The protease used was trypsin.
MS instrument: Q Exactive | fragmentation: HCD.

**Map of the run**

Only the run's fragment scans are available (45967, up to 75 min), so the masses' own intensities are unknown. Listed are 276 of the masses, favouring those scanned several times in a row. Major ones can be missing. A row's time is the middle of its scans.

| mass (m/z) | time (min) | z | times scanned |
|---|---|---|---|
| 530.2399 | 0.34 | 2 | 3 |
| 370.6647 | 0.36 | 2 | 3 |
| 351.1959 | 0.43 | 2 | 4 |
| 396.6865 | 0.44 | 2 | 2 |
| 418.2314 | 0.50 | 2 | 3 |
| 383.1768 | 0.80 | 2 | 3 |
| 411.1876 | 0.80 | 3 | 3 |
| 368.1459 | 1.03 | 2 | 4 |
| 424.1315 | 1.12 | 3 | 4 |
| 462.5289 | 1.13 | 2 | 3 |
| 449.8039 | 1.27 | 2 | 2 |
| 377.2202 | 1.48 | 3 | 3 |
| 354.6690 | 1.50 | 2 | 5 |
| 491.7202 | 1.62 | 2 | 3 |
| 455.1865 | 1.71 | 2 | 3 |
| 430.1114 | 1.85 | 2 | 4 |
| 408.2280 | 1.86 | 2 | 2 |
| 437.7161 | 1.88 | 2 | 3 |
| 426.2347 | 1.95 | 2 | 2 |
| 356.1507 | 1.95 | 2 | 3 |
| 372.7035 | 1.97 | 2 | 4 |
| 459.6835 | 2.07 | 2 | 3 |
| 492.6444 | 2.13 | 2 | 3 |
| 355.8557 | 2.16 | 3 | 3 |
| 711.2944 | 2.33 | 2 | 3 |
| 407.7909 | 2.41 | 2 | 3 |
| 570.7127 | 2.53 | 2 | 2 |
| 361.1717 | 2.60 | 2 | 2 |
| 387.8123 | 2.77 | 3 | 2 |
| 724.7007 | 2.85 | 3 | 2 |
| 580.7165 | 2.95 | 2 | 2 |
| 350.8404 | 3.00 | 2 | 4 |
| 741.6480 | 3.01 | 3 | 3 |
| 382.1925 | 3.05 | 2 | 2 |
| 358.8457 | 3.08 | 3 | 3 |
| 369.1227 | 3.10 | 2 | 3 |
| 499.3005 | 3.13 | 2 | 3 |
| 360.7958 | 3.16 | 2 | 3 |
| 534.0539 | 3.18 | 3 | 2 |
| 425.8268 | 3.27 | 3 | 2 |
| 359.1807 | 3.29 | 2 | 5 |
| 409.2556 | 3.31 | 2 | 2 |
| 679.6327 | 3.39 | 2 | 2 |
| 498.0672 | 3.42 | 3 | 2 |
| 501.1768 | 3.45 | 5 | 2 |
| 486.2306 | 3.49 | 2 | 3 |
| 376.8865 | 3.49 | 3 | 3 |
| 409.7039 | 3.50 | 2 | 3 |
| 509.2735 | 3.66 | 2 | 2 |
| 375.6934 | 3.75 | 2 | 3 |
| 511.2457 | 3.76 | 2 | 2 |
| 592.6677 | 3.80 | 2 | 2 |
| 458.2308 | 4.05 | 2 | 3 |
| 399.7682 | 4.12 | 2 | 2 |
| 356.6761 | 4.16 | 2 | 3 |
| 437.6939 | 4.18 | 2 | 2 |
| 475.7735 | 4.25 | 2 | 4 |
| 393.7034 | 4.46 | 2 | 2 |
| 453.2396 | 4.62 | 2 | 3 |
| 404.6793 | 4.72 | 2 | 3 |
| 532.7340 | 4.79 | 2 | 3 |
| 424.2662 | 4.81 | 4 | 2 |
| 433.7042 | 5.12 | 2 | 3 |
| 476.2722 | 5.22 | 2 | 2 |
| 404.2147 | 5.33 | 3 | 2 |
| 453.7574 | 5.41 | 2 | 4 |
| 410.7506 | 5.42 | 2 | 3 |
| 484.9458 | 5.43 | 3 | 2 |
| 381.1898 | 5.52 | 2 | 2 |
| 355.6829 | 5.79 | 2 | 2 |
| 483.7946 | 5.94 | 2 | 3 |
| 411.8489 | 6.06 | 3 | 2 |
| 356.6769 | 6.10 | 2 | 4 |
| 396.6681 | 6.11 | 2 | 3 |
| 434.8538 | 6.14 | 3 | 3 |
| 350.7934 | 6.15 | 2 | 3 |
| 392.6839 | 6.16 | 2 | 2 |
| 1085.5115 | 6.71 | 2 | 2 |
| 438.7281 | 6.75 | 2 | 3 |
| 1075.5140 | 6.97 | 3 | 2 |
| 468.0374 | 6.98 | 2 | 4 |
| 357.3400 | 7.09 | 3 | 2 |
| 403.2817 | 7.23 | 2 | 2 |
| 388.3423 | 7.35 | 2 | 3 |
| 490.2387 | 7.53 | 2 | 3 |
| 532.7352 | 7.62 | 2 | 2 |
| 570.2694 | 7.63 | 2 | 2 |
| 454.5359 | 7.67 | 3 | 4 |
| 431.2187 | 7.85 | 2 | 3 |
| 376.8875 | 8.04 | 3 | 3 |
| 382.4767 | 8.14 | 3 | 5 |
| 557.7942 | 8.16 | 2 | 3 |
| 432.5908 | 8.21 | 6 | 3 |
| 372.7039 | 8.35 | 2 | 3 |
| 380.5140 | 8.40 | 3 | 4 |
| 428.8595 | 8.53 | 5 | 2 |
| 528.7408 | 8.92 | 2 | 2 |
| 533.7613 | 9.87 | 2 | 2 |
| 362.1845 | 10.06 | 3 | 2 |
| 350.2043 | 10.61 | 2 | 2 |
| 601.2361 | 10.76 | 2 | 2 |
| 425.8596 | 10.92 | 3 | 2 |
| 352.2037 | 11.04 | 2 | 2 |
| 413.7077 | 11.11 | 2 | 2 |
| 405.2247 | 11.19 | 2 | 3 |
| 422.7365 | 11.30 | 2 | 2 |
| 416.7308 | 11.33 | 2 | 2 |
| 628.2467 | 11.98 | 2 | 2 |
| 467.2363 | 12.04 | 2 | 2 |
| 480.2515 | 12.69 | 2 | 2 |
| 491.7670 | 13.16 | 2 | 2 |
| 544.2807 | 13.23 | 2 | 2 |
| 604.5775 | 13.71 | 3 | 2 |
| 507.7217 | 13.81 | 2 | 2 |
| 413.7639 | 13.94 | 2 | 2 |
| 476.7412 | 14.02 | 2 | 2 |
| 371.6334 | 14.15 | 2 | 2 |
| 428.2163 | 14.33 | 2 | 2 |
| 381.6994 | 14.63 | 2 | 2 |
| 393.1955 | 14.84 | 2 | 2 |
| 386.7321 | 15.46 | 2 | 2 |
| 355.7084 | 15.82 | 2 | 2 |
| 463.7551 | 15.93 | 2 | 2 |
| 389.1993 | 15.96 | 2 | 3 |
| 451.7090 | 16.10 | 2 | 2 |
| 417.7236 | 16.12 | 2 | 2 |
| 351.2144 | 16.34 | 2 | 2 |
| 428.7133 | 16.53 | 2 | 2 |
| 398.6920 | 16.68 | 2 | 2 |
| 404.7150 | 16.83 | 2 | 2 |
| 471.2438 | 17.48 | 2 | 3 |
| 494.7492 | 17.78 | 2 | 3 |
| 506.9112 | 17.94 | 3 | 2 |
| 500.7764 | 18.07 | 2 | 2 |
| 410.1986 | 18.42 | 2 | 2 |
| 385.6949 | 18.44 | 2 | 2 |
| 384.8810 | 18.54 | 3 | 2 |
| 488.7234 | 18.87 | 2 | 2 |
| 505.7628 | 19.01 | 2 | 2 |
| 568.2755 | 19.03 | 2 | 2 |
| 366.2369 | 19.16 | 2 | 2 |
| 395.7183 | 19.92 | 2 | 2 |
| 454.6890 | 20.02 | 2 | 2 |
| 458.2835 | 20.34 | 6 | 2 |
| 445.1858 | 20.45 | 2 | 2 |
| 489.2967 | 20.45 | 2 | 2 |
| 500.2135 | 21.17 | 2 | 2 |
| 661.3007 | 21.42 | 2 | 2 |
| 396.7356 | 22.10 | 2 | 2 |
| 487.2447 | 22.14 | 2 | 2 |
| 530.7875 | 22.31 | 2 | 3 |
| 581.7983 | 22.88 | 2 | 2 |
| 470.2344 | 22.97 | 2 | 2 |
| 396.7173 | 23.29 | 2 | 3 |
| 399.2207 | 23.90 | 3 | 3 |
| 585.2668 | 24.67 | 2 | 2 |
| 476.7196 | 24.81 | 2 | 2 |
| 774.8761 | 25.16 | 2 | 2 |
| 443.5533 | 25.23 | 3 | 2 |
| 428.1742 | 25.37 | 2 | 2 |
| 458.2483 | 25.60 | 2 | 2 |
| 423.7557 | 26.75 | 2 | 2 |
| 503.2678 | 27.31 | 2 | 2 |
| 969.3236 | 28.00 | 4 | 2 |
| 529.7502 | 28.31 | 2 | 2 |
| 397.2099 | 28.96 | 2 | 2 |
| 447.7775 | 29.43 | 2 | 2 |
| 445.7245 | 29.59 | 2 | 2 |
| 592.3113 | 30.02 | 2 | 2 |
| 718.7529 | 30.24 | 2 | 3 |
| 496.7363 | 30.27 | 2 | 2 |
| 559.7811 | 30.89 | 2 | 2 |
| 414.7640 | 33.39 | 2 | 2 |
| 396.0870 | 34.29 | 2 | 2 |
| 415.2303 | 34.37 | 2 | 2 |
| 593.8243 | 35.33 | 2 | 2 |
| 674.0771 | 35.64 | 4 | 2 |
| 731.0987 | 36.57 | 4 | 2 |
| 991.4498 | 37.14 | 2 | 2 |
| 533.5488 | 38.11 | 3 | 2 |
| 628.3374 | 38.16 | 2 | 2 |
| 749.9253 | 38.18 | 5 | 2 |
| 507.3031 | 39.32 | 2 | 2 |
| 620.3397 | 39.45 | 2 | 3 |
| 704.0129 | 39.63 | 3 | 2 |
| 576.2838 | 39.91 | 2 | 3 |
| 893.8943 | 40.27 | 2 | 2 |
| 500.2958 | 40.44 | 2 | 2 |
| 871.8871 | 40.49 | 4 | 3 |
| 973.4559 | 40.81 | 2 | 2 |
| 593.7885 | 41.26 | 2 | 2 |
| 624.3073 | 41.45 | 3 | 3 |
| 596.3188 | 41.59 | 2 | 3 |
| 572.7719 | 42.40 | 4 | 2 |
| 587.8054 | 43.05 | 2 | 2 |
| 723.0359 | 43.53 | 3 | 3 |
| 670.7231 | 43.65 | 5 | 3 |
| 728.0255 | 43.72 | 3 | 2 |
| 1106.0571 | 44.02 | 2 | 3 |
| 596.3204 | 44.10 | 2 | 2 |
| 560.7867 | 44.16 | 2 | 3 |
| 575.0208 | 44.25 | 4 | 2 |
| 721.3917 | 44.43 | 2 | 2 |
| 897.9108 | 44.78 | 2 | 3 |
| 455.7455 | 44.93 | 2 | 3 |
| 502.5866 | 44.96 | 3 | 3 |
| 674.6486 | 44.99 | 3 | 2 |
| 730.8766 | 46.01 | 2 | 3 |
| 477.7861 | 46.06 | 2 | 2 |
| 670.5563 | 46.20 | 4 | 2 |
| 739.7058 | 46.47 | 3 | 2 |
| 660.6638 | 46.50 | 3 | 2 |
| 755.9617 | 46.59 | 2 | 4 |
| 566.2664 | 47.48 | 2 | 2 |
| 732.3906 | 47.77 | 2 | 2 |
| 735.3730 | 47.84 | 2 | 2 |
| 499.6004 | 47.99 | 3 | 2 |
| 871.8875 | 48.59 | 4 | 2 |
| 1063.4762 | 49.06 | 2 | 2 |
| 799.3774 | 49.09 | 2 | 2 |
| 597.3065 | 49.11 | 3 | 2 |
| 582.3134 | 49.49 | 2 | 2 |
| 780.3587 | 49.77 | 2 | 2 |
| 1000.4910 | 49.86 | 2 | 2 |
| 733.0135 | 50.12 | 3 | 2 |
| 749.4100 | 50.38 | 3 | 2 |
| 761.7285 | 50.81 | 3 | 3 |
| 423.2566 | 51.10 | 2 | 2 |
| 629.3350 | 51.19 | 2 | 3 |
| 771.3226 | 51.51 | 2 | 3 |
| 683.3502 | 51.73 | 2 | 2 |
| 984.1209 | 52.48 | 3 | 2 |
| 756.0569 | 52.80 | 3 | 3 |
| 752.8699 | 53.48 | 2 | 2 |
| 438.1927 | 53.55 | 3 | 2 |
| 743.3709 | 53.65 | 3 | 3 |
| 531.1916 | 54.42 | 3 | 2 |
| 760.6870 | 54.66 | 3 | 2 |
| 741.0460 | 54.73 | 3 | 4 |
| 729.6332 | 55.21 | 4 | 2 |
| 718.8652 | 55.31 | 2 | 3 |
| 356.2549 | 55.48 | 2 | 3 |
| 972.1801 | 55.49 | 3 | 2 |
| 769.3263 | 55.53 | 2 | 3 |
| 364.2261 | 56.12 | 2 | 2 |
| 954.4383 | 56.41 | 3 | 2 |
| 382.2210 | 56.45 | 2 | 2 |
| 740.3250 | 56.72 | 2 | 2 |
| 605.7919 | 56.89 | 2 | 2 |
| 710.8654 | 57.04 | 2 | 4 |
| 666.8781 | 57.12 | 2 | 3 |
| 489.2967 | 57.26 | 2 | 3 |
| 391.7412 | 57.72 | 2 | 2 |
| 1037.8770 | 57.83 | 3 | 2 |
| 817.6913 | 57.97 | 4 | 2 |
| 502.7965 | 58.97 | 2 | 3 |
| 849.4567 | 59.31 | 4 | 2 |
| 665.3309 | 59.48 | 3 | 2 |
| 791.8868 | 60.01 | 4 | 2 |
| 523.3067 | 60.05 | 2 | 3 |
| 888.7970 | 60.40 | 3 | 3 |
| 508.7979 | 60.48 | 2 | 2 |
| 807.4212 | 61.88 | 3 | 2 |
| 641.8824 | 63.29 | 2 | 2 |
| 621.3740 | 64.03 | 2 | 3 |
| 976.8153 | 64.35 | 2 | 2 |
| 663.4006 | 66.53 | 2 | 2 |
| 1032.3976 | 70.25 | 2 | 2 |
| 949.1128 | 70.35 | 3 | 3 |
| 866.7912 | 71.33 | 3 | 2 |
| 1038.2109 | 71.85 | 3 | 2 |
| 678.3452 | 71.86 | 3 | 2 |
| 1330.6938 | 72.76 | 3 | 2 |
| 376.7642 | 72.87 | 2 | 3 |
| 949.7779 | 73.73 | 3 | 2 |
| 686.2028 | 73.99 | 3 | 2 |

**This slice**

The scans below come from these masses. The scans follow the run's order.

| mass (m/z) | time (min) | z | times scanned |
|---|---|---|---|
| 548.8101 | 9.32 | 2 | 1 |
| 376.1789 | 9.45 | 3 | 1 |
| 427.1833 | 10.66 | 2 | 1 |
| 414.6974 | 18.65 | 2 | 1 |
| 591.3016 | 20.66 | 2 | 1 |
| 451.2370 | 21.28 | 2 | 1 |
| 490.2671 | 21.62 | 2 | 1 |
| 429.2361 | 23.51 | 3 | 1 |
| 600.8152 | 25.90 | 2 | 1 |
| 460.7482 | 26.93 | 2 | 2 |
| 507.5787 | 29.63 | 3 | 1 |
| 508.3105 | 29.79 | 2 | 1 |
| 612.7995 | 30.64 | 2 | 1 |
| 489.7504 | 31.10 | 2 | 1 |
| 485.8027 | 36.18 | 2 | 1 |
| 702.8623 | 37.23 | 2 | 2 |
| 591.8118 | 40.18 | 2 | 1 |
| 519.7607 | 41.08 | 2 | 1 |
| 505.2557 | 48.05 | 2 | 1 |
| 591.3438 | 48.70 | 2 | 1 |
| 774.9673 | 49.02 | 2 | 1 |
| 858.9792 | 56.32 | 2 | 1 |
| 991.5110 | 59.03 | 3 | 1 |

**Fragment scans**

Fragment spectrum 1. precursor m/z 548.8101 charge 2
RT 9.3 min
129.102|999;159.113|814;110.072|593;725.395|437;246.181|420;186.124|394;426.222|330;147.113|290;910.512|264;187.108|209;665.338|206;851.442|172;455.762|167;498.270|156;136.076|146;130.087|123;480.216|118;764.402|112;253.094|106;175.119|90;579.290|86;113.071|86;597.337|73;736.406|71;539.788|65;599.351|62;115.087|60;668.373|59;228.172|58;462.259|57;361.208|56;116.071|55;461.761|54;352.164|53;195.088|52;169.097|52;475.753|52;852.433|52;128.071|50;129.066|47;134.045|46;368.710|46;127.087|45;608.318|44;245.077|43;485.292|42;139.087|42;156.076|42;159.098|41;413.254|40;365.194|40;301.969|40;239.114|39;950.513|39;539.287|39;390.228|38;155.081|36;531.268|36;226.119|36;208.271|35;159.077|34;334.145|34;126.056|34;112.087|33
Fragment annotation: 147.113 y1; 246.181 y2; 361.208 y3; 498.270 y4; 597.337 y5; 668.373 y6; 725.395 y7; 910.512 y9; 455.762 y9++; 187.108 b2; 599.351 b7; 736.406 b8; 368.710 b8++; 851.442 b9; 426.222 b9++; 950.513 b10; 475.753 b10++; 129.102 y1-H2O; 130.087 y1-NH3; 228.172 y2-H2O; 169.097 b2-H2O; 226.119 b3-H2O; 159.113 a2; 129.066 internal GA; 186.124 internal GK; 253.094 internal HD; 352.164 internal VHD; 365.194 internal GAVH; 110.072 imm. H
Candidate peptides:
#1 SVGKGAVHDVK (99%)

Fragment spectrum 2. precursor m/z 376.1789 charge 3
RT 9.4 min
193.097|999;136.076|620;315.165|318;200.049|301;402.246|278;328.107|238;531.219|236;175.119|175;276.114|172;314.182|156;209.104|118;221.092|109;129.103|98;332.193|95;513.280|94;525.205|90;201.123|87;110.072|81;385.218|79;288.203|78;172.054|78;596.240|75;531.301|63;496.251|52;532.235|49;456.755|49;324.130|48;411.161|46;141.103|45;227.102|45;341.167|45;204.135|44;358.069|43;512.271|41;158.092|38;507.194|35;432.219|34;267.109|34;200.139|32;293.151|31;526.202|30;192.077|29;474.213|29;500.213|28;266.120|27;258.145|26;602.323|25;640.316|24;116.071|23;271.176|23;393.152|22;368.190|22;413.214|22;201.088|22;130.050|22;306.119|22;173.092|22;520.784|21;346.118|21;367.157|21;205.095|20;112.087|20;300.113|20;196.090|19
Fragment annotation: 175.119 y1; 288.203 y2; 402.246 y3; 602.323 y5; 209.104 b2; 324.130 b3; 411.161 b4; 525.205 b5; 596.240 b6; 158.092 y1-NH3; 271.176 y2-NH3; 385.218 y3-NH3; 513.280 y4-H2O; 293.151 y5-NH3++; 306.119 b3-H2O; 393.152 b4-H2O; 507.194 b5-H2O; 110.072 imm. H; 112.087 imm. R-NH3
Candidate peptides:
#1 AHDSNAENLR (99%)

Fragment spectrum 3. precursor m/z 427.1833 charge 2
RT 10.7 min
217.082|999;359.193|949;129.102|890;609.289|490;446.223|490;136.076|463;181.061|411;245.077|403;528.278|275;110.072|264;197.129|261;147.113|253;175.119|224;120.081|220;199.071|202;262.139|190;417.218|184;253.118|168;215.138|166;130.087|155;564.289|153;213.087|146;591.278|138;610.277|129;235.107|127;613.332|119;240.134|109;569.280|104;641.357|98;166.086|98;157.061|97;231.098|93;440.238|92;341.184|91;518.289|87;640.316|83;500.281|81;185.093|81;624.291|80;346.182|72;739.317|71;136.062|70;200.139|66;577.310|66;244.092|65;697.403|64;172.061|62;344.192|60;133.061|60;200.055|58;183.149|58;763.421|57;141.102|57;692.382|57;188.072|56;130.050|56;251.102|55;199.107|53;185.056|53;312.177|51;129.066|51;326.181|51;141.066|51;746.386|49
Fragment annotation: 147.113 y1; 262.139 y2; 359.193 y3; 446.223 y4; 609.289 y5; 245.077 b2; 129.102 y1-H2O; 130.087 y1-NH3; 341.184 y3-H2O; 591.278 y5-H2O; 217.082 a2; 185.093 internal SP; 213.087 internal PD; 251.102 internal YS; 136.076 imm. Y
Candidate peptides:
#1 DEYSPDK (99%)

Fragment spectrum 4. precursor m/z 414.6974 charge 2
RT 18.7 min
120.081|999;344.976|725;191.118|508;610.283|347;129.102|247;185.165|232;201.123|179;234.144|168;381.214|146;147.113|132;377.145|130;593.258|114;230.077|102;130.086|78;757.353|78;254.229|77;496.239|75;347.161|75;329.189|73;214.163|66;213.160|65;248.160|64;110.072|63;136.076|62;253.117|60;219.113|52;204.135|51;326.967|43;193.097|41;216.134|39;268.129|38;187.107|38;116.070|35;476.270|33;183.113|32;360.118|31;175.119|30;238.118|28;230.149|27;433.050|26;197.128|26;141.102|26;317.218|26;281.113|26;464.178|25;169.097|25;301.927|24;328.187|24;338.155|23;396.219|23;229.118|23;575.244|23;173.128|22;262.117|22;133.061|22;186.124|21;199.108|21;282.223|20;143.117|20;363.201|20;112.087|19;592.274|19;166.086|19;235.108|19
Fragment annotation: 147.113 y1; 234.144 y2; 381.214 y3; 496.239 y4; 610.283 y5; 757.353 y6; 219.113 b2; 129.102 y1-H2O; 130.086 y1-NH3; 216.134 y2-H2O; 363.201 y3-H2O; 592.274 y5-H2O; 593.258 y5-NH3; 191.118 a2; 230.077 internal ND; 235.108 internal FS; 262.117 internal FN; 377.145 internal FND; 464.178 internal NDFS; 120.081 imm. F
Candidate peptides:
#1 AFNDFSK (99%)

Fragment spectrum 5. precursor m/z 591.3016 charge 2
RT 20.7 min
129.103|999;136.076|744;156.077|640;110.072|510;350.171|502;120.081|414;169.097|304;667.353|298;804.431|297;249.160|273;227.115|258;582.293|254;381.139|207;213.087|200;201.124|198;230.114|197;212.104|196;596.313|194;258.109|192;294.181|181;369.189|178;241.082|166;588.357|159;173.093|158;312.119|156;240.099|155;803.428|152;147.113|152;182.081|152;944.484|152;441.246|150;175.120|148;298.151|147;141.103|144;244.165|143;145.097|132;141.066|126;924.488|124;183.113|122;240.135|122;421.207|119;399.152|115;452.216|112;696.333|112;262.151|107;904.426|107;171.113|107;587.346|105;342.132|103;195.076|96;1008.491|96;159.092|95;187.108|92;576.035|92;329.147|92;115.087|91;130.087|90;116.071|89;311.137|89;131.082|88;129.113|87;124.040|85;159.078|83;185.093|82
Fragment annotation: 156.077 y1; 227.115 y2; 298.151 y3; 369.189 y4; 596.313 y7; 667.353 y8; 924.488 y11; 258.109 b2; 329.147 b3; 240.099 b2-H2O; 241.082 b2-NH3; 311.137 b3-H2O; 312.119 b3-NH3; 399.152 b4-NH3; 696.333 b8-H2O; 230.114 a2; 582.293 precursor-H2O++; 110.072 imm. H
Candidate peptides:
#1 QEASVAGAVAAAH (99%)

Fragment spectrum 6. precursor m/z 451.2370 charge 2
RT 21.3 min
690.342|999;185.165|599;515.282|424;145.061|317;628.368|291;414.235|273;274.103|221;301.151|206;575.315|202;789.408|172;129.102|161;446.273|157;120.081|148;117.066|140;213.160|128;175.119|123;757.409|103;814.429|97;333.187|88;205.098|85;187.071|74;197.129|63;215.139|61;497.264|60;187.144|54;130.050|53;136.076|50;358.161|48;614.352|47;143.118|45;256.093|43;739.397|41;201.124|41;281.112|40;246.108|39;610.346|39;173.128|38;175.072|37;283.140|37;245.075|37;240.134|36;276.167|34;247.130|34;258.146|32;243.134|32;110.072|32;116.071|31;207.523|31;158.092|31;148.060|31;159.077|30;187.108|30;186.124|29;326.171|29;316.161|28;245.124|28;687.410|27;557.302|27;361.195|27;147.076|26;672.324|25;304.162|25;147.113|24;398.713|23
Fragment annotation: -
Candidate peptides: not identified
A peptide near this m/z would explain some peaks: LVDELASR, 2+, precursor 451.75. Ions: 175.119 y1; 213.160 b2; 333.187 y3; 446.273 y4; 575.315 y5; 690.342 y6; 789.408 y7

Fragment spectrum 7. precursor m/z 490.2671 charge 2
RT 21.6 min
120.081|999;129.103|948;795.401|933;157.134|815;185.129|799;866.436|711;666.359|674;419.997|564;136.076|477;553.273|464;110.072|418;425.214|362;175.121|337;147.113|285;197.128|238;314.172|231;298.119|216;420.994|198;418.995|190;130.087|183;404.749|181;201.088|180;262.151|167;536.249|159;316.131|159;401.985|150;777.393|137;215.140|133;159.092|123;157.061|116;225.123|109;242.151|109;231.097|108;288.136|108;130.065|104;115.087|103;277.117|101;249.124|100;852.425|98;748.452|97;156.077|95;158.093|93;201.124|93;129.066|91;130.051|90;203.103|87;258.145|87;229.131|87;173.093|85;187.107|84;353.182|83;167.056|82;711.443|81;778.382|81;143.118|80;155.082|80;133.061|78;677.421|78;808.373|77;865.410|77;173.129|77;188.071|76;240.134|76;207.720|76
Fragment annotation: 175.121 y1; 262.151 y2; 425.214 y3; 553.273 y4; 666.359 y5; 795.401 y6; 866.436 y7; 185.129 b2; 314.172 b3; 158.093 y1-NH3; 536.249 y4-NH3; 777.393 y6-H2O; 778.382 y6-NH3; 157.134 a2; 173.093 internal AE-CO; 201.088 internal AE; 242.151 internal LQ; 136.076 imm. Y
Candidate peptides:
#1 LAELQYSR (99%)

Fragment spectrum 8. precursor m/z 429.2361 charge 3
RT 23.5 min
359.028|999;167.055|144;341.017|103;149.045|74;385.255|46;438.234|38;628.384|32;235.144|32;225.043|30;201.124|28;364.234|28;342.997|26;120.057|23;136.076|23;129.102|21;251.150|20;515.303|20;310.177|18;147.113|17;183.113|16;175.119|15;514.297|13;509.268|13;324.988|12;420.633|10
Fragment annotation: 147.113 y1; 310.177 y2; 438.234 y4; 509.268 y5; 251.150 b2; 364.234 b3; 129.102 y1-H2O; 136.076 imm. Y
Candidate peptides:
#1 LHLIGNEAGAYK (90%)

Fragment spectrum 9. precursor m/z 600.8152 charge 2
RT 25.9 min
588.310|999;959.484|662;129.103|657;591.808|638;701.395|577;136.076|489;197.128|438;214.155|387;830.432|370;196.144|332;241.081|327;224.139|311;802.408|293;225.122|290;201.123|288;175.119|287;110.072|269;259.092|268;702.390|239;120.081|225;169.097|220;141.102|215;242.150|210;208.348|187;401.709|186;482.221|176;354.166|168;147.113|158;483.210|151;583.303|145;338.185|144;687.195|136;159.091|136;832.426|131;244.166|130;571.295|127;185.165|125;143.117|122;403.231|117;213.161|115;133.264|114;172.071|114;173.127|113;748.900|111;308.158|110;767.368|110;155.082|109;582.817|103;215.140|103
Fragment annotation: 175.119 y1; 403.231 y3; 588.310 y5; 701.395 y6; 830.432 y7; 959.484 y8; 242.150 b2; 224.139 b2-H2O; 225.122 b2-NH3; 354.166 b3-NH3; 482.221 b4-H2O; 483.210 b4-NH3; 214.155 a2; 591.808 precursor-H2O++; 241.081 internal EE-H2O; 259.092 internal EE
Candidate peptides:
#1 QLEELGQVER (99%)

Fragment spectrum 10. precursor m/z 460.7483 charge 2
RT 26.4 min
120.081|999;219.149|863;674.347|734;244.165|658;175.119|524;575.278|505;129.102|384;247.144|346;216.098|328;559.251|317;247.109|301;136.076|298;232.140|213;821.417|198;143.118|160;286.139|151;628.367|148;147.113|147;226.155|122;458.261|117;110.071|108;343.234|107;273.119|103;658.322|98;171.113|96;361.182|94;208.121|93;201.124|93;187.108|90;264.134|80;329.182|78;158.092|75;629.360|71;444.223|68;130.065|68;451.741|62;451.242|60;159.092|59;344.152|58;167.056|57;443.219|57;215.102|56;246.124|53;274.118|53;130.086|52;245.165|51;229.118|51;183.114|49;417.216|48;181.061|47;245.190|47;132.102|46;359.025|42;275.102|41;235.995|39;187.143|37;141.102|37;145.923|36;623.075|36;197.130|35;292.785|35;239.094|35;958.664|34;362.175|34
Fragment annotation: 175.119 y1; 232.140 y2; 361.182 y3; 575.278 y5; 674.347 y6; 821.417 y7; 247.144 b2; 158.092 y1-NH3; 344.152 y3-NH3; 219.149 a2; 451.741 precursor-H2O++; 187.108 internal VD-CO; 201.124 internal VE-CO; 215.102 internal VD; 229.118 internal VE; 286.139 internal VEG; 120.081 imm. F
Candidate peptides:
#1 VFVDVEGR (90%)
#2 QYGIDVPK isolated at M+1 (5%)
The evidence is split between these peptides.

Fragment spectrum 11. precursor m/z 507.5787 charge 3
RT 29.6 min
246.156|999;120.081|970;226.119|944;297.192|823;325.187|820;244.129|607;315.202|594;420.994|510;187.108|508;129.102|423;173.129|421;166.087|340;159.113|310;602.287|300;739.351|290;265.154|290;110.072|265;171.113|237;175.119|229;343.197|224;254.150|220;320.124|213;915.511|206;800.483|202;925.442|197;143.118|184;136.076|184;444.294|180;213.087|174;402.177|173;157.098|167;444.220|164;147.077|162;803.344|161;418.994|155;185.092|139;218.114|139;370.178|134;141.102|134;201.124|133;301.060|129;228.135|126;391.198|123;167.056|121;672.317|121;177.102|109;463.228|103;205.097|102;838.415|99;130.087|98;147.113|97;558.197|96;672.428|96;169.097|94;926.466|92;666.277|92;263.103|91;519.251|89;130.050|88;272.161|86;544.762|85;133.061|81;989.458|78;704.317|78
Fragment annotation: 175.119 y1; 246.156 y2; 519.251 y5; 666.277 y6; 803.344 y7; 402.177 y7++; 989.458 y9; 544.762 y10++; 704.317 y13++; 171.113 b2; 602.287 y6-CH4SO; 739.351 y7-CH4SO; 370.178 y7-CH4SO++; 838.415 y8-CH4SO; 925.442 y9-CH4SO; 672.317 y13-CH4SO++; 143.118 a2; 320.124 internal GFD; 110.072 imm. H; 120.081 imm. F
Candidate peptides:
#1 LGFDVSVHM[Oxidation]SADAR (99%)

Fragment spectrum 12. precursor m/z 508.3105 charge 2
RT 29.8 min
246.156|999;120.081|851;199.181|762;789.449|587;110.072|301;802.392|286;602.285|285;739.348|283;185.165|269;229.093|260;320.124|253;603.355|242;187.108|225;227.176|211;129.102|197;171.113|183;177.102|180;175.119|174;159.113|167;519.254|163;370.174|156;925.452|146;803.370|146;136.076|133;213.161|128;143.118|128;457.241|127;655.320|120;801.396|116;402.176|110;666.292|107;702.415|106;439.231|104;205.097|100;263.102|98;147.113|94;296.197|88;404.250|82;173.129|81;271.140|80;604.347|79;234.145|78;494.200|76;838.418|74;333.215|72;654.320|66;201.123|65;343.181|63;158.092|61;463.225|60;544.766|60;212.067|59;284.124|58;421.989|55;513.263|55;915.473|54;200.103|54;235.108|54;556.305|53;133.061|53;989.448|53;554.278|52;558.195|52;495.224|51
Fragment annotation: 147.113 y1; 234.145 y2; 333.215 y3; 404.250 y4; 702.415 y7; 789.449 y8; 227.176 b2; 129.102 y1-H2O; 296.197 b3-H2O; 199.181 a2; 271.140 internal AQA
Candidate peptides:
#1 LLSVAQAVSK (99%)

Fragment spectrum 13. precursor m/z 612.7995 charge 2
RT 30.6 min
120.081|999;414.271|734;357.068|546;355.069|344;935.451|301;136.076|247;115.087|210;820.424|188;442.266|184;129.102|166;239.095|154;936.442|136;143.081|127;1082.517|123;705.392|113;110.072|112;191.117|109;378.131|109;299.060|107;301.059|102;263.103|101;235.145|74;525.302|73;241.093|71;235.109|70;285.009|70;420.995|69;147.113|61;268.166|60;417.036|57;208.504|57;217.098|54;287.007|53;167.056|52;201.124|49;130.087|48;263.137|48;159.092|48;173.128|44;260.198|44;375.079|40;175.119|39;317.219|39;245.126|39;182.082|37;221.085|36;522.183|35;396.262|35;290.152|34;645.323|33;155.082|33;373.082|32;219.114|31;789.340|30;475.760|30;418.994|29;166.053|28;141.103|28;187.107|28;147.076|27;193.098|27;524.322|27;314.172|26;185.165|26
Fragment annotation: 147.113 y1; 260.198 y2; 317.219 y3; 414.271 y4; 705.392 y6; 820.424 y7; 935.451 y8; 1082.517 y9; 143.081 b2; 290.152 b3; 129.102 y1-H2O; 130.087 y1-NH3; 396.262 y4-H2O; 525.302 y5-NH3; 115.087 a2; 155.082 internal PG; 191.117 internal AF-CO; 219.114 internal AF; 235.109 internal FD-CO; 263.103 internal FD; 268.166 internal PGL; 378.131 internal FDD; 522.183 internal DDYQ; 120.081 imm. F; 136.076 imm. Y
Candidate peptides:
#1 AAFDDYQPGLK (99%)

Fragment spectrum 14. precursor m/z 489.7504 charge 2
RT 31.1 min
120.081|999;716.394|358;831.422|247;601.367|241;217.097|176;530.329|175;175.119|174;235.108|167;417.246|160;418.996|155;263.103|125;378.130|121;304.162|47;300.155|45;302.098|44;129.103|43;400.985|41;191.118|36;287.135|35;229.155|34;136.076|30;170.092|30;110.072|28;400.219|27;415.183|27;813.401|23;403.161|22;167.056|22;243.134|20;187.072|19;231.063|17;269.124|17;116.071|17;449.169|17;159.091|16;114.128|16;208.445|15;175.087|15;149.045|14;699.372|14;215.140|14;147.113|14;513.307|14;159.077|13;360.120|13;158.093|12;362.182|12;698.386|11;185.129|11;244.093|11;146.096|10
Fragment annotation: 175.119 y1; 304.162 y2; 417.246 y3; 530.329 y4; 601.367 y5; 716.394 y6; 831.422 y7; 263.103 b2; 378.130 b3; 449.169 b4; 158.093 y1-NH3; 287.135 y2-NH3; 400.219 y3-NH3; 513.307 y4-NH3; 698.386 y6-H2O; 699.372 y6-NH3; 360.120 b3-H2O; 235.108 a2; 159.077 internal DA-CO; 185.129 internal AL; 187.072 internal DA; 215.140 internal IE-CO; 231.063 internal DD; 243.134 internal IE; 300.155 internal DAL; 302.098 internal DDA; 415.183 internal DDAL; 120.081 imm. F
Candidate peptides:
#1 FDDALIER (99%)

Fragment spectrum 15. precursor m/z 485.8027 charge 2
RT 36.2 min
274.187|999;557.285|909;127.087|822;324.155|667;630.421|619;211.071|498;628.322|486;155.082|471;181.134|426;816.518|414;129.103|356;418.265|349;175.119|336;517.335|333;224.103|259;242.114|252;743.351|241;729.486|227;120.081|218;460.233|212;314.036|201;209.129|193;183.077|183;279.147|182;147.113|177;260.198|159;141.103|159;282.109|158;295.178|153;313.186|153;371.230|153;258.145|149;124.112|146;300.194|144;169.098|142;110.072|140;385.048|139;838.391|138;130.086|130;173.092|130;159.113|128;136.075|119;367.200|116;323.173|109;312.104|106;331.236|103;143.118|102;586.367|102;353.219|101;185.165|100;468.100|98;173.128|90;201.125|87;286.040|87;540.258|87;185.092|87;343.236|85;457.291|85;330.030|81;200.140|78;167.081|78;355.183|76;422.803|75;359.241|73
Fragment annotation: 147.113 y1; 260.198 y2; 331.236 y3; 418.265 y4; 517.335 y5; 630.421 y6; 729.486 y7; 816.518 y8; 457.291 y9++; 155.082 b2; 242.114 b3; 129.103 y1-H2O; 130.086 y1-NH3; 224.103 b3-H2O; 323.173 b4-H2O; 127.087 a2; 258.145 internal VSA; 300.194 internal SVL; 371.230 internal LVSA
Candidate peptides:
#1 GPSVLVSALK (99%)

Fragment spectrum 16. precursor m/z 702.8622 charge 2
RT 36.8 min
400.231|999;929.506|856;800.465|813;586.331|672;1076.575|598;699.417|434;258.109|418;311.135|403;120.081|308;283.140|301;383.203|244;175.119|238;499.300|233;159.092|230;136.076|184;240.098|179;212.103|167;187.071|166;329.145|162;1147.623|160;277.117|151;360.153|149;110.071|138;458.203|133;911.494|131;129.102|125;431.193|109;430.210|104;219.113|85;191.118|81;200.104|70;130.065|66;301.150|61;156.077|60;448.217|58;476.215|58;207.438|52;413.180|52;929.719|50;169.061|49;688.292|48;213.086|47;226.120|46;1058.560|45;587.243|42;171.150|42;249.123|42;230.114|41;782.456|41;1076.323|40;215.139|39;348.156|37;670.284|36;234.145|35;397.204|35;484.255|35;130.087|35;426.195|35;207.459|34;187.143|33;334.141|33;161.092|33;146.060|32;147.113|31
Fragment annotation: 175.119 y1; 400.231 y3; 499.300 y4; 586.331 y5; 699.417 y6; 800.465 y7; 929.506 y8; 1076.575 y9; 187.071 b2; 258.109 b3; 329.145 b4; 476.215 b5; 383.203 y3-NH3; 782.456 y7-H2O; 911.494 y8-H2O; 1058.560 y9-H2O; 169.061 b2-H2O; 240.098 b3-H2O; 311.135 b4-H2O; 458.203 b5-H2O; 587.243 b6-H2O; 688.292 b7-H2O; 230.114 a3; 301.150 a4; 448.217 a5; 187.143 internal TL-CO; 191.118 internal AF-CO; 200.104 internal GAA; 215.139 internal TL; 219.113 internal AF; 226.120 internal PQ; 249.123 internal FE-CO; 277.117 internal FE; 348.156 internal AFE; 120.081 imm. F
Candidate peptides:
#1 EGAAFETLSVPQR (99%)

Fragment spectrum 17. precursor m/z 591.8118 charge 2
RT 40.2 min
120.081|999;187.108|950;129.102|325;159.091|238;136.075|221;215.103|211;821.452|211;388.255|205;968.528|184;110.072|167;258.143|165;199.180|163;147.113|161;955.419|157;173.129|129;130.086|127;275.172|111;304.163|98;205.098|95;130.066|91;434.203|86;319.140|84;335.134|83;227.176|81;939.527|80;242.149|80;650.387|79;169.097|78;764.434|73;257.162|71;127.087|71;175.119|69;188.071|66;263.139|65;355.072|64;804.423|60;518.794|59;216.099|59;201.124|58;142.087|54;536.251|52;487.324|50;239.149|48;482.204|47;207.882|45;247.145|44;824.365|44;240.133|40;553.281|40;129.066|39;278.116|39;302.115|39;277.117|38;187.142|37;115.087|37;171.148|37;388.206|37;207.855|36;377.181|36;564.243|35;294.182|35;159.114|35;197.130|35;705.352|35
Fragment annotation: 147.113 y1; 275.172 y2; 388.255 y3; 487.324 y4; 650.387 y5; 764.434 y6; 821.452 y7; 968.528 y8; 215.103 b2; 129.102 y1-H2O; 130.086 y1-NH3; 257.162 y2-H2O; 258.143 y2-NH3; 804.423 y7-NH3; 187.108 a2; 205.098 internal FG; 242.149 internal IQ; 247.145 internal VF; 263.139 internal YV; 278.116 internal NY; 319.140 internal FGN; 335.134 internal GNY; 377.181 internal NYV; 434.203 internal GNYV; 482.204 internal FGNY; 120.081 imm. F; 136.075 imm. Y
Candidate peptides:
#1 DVFGNYVIQK (99%)

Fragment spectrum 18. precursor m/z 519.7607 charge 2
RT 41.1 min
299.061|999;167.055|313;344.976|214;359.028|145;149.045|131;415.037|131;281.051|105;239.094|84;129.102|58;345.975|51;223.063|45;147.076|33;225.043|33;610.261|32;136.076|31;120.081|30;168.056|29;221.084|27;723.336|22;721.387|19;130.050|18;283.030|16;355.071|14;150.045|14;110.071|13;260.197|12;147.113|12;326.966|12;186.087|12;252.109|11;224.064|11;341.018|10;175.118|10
Fragment annotation: -
Candidate peptides: no confident match

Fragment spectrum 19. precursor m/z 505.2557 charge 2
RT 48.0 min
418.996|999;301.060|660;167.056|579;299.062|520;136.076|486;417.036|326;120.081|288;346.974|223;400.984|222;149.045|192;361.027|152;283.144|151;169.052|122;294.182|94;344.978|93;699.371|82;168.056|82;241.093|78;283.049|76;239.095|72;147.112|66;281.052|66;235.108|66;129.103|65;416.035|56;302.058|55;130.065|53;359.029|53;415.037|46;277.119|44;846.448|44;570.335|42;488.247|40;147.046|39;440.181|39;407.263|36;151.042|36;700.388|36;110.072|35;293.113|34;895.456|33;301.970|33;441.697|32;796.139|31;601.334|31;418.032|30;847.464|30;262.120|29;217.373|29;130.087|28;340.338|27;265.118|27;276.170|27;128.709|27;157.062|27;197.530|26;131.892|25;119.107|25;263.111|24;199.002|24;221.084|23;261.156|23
Fragment annotation: 147.112 y1; 294.182 y2; 407.263 y3; 570.335 y4; 699.371 y5; 846.448 y6; 440.181 b3; 129.103 y1-H2O; 130.087 y1-NH3; 276.170 y2-H2O; 283.144 a2; 120.081 imm. F; 136.076 imm. Y
Candidate peptides:
#1 YFEYLFK (99%)

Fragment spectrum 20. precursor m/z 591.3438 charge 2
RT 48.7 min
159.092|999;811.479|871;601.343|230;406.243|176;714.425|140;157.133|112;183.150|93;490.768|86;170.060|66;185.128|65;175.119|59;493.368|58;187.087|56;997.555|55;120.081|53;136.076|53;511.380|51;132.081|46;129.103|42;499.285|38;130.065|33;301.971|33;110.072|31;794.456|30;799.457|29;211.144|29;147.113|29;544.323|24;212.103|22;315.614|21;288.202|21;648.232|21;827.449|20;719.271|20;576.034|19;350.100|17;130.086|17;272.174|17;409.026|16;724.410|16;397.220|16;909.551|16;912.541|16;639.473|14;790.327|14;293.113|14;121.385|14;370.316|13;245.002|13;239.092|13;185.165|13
Fragment annotation: 175.119 y1; 288.202 y2; 544.323 y4; 601.343 y5; 714.425 y6; 811.479 y7; 406.243 y7++; 997.555 y8; 499.285 y8++; 185.128 b2; 794.456 y7-NH3; 490.768 y8-NH3++; 157.133 a2; 183.150 internal PL-CO; 211.144 internal PL; 159.092 imm. W
Candidate peptides:
#1 ALWPLGQQLR (99%)

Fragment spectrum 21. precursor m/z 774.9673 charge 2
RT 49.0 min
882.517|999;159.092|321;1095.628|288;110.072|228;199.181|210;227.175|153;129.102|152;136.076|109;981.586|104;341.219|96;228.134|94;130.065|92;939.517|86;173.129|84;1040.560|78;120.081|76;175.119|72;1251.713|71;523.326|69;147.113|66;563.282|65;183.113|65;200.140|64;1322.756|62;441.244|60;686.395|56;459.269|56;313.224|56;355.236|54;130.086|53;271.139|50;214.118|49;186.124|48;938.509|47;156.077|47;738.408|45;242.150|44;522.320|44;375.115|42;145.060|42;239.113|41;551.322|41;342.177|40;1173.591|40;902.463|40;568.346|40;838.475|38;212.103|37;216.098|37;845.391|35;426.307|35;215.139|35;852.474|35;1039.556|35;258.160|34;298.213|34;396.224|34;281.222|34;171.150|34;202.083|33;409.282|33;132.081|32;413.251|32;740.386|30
Fragment annotation: 175.119 y1; 459.269 y5; 686.395 y7; 882.517 y9; 981.586 y10; 1095.628 y11; 1251.713 y13; 1322.756 y14; 227.175 b2; 298.213 b3; 355.236 b4; 568.346 b6; 551.322 b6-NH3; 199.181 a2; 186.124 internal VN-CO; 200.140 internal VQ-CO; 214.118 internal VN; 228.134 internal VQ; 242.150 internal LAG; 271.139 internal GVN; 341.219 internal LAGV; 342.177 internal AGVN
Candidate peptides:
#1 LLAGVNVPVQVGGGIR (99%)

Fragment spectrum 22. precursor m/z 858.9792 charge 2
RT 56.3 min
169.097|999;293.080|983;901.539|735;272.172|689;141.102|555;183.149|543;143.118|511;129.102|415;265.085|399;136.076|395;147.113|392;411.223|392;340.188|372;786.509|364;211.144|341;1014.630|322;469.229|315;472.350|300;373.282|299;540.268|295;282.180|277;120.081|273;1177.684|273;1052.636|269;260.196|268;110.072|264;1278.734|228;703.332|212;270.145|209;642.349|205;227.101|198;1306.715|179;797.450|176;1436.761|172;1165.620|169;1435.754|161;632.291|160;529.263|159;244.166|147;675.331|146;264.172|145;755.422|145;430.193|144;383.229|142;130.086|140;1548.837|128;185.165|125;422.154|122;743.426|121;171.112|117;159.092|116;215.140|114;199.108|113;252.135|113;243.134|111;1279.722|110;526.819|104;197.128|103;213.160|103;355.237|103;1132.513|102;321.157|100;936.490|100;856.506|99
Fragment annotation: 147.113 y1; 260.196 y2; 373.282 y3; 472.350 y4; 786.509 y7; 901.539 y8; 1014.630 y9; 1177.684 y10; 1306.715 y11; 1435.754 y12; 1548.837 y13; 169.097 b2; 282.180 b3; 411.223 b4; 540.268 b5; 703.332 b6; 1132.513 b10; 129.102 y1-H2O; 130.086 y1-NH3; 264.172 b3-H2O; 141.102 a2; 383.229 a4; 675.331 a6; 183.149 internal PI-CO; 185.165 internal IV-CO; 211.144 internal PI; 213.160 internal IV; 215.140 internal IE-CO; 243.134 internal IE; 340.188 internal PIE; 422.154 internal EEY; 430.193 internal LN[Deamidated]SN; 469.229 internal PIEE; 632.291 internal PIEEY; 136.076 imm. Y; 1436.761 y12 13C
Candidate peptides:
#1 APIEEYLN[Deamidated]SNIVLLK (98%)

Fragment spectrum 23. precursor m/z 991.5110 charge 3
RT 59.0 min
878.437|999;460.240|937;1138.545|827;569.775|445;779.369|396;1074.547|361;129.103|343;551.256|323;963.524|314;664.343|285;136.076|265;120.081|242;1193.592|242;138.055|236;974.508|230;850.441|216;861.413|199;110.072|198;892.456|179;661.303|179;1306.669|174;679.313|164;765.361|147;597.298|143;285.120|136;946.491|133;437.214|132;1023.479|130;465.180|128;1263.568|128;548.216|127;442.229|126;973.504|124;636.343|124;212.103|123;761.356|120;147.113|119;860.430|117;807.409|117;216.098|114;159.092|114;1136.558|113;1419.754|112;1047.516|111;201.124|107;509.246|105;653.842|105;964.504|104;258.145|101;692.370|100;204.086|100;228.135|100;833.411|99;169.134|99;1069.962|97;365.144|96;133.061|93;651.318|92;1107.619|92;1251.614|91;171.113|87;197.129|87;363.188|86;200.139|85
Fragment annotation: 147.113 y1; 363.188 y3; 460.240 y4; 1138.545 y10; 569.775 y10++; 1251.614 y11; 509.246 b5; 807.409 b8; 1023.479 b10; 1136.558 b11; 1193.592 b12; 597.298 b12++; 1306.669 b13; 653.842 b13++; 1419.754 b14; 129.103 y1-H2O; 258.145 y2-H2O; 442.229 y4-H2O; 1074.547 y20-H2O++; 465.180 internal PGYM[Oxidation]; 679.313 internal PGYM[Oxidation]TL; 110.072 imm. H; 136.076 imm. Y
Candidate peptides:
#1 GHSNIQGLTDLGLLSQSLPGYM[Oxidation]TLPSEK (90%)

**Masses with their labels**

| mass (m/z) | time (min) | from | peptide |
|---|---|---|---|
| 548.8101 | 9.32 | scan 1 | SVGKGAVHDVK |
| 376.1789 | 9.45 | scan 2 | AHDSNAENLR |
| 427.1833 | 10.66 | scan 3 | DEYSPDK |
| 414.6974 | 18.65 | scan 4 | AFNDFSK |
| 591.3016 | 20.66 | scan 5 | QEASVAGAVAAAH |
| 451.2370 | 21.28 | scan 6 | unknown |
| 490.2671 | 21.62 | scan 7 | LAELQYSR |
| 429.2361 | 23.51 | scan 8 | LHLIGNEAGAYK |
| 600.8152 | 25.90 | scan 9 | QLEELGQVER |
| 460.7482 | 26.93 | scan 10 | VFVDVEGR |
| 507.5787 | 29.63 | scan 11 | LGFDVSVHM[Oxidation]SADAR |
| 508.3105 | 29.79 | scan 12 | LLSVAQAVSK |
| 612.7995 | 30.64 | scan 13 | AAFDDYQPGLK |
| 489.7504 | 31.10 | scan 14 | FDDALIER |
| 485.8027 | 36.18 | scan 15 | GPSVLVSALK |
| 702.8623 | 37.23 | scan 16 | EGAAFETLSVPQR |
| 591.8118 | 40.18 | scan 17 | DVFGNYVIQK |
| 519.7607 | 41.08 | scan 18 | unknown |
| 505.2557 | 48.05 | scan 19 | YFEYLFK |
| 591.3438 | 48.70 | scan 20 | ALWPLGQQLR |
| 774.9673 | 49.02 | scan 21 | LLAGVNVPVQVGGGIR |
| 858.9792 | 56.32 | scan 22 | APIEEYLN[Deamidated]SNIVLLK |
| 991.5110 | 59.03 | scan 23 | GHSNIQGLTDLGLLSQSLPGYM[Oxidation]TLPSEK |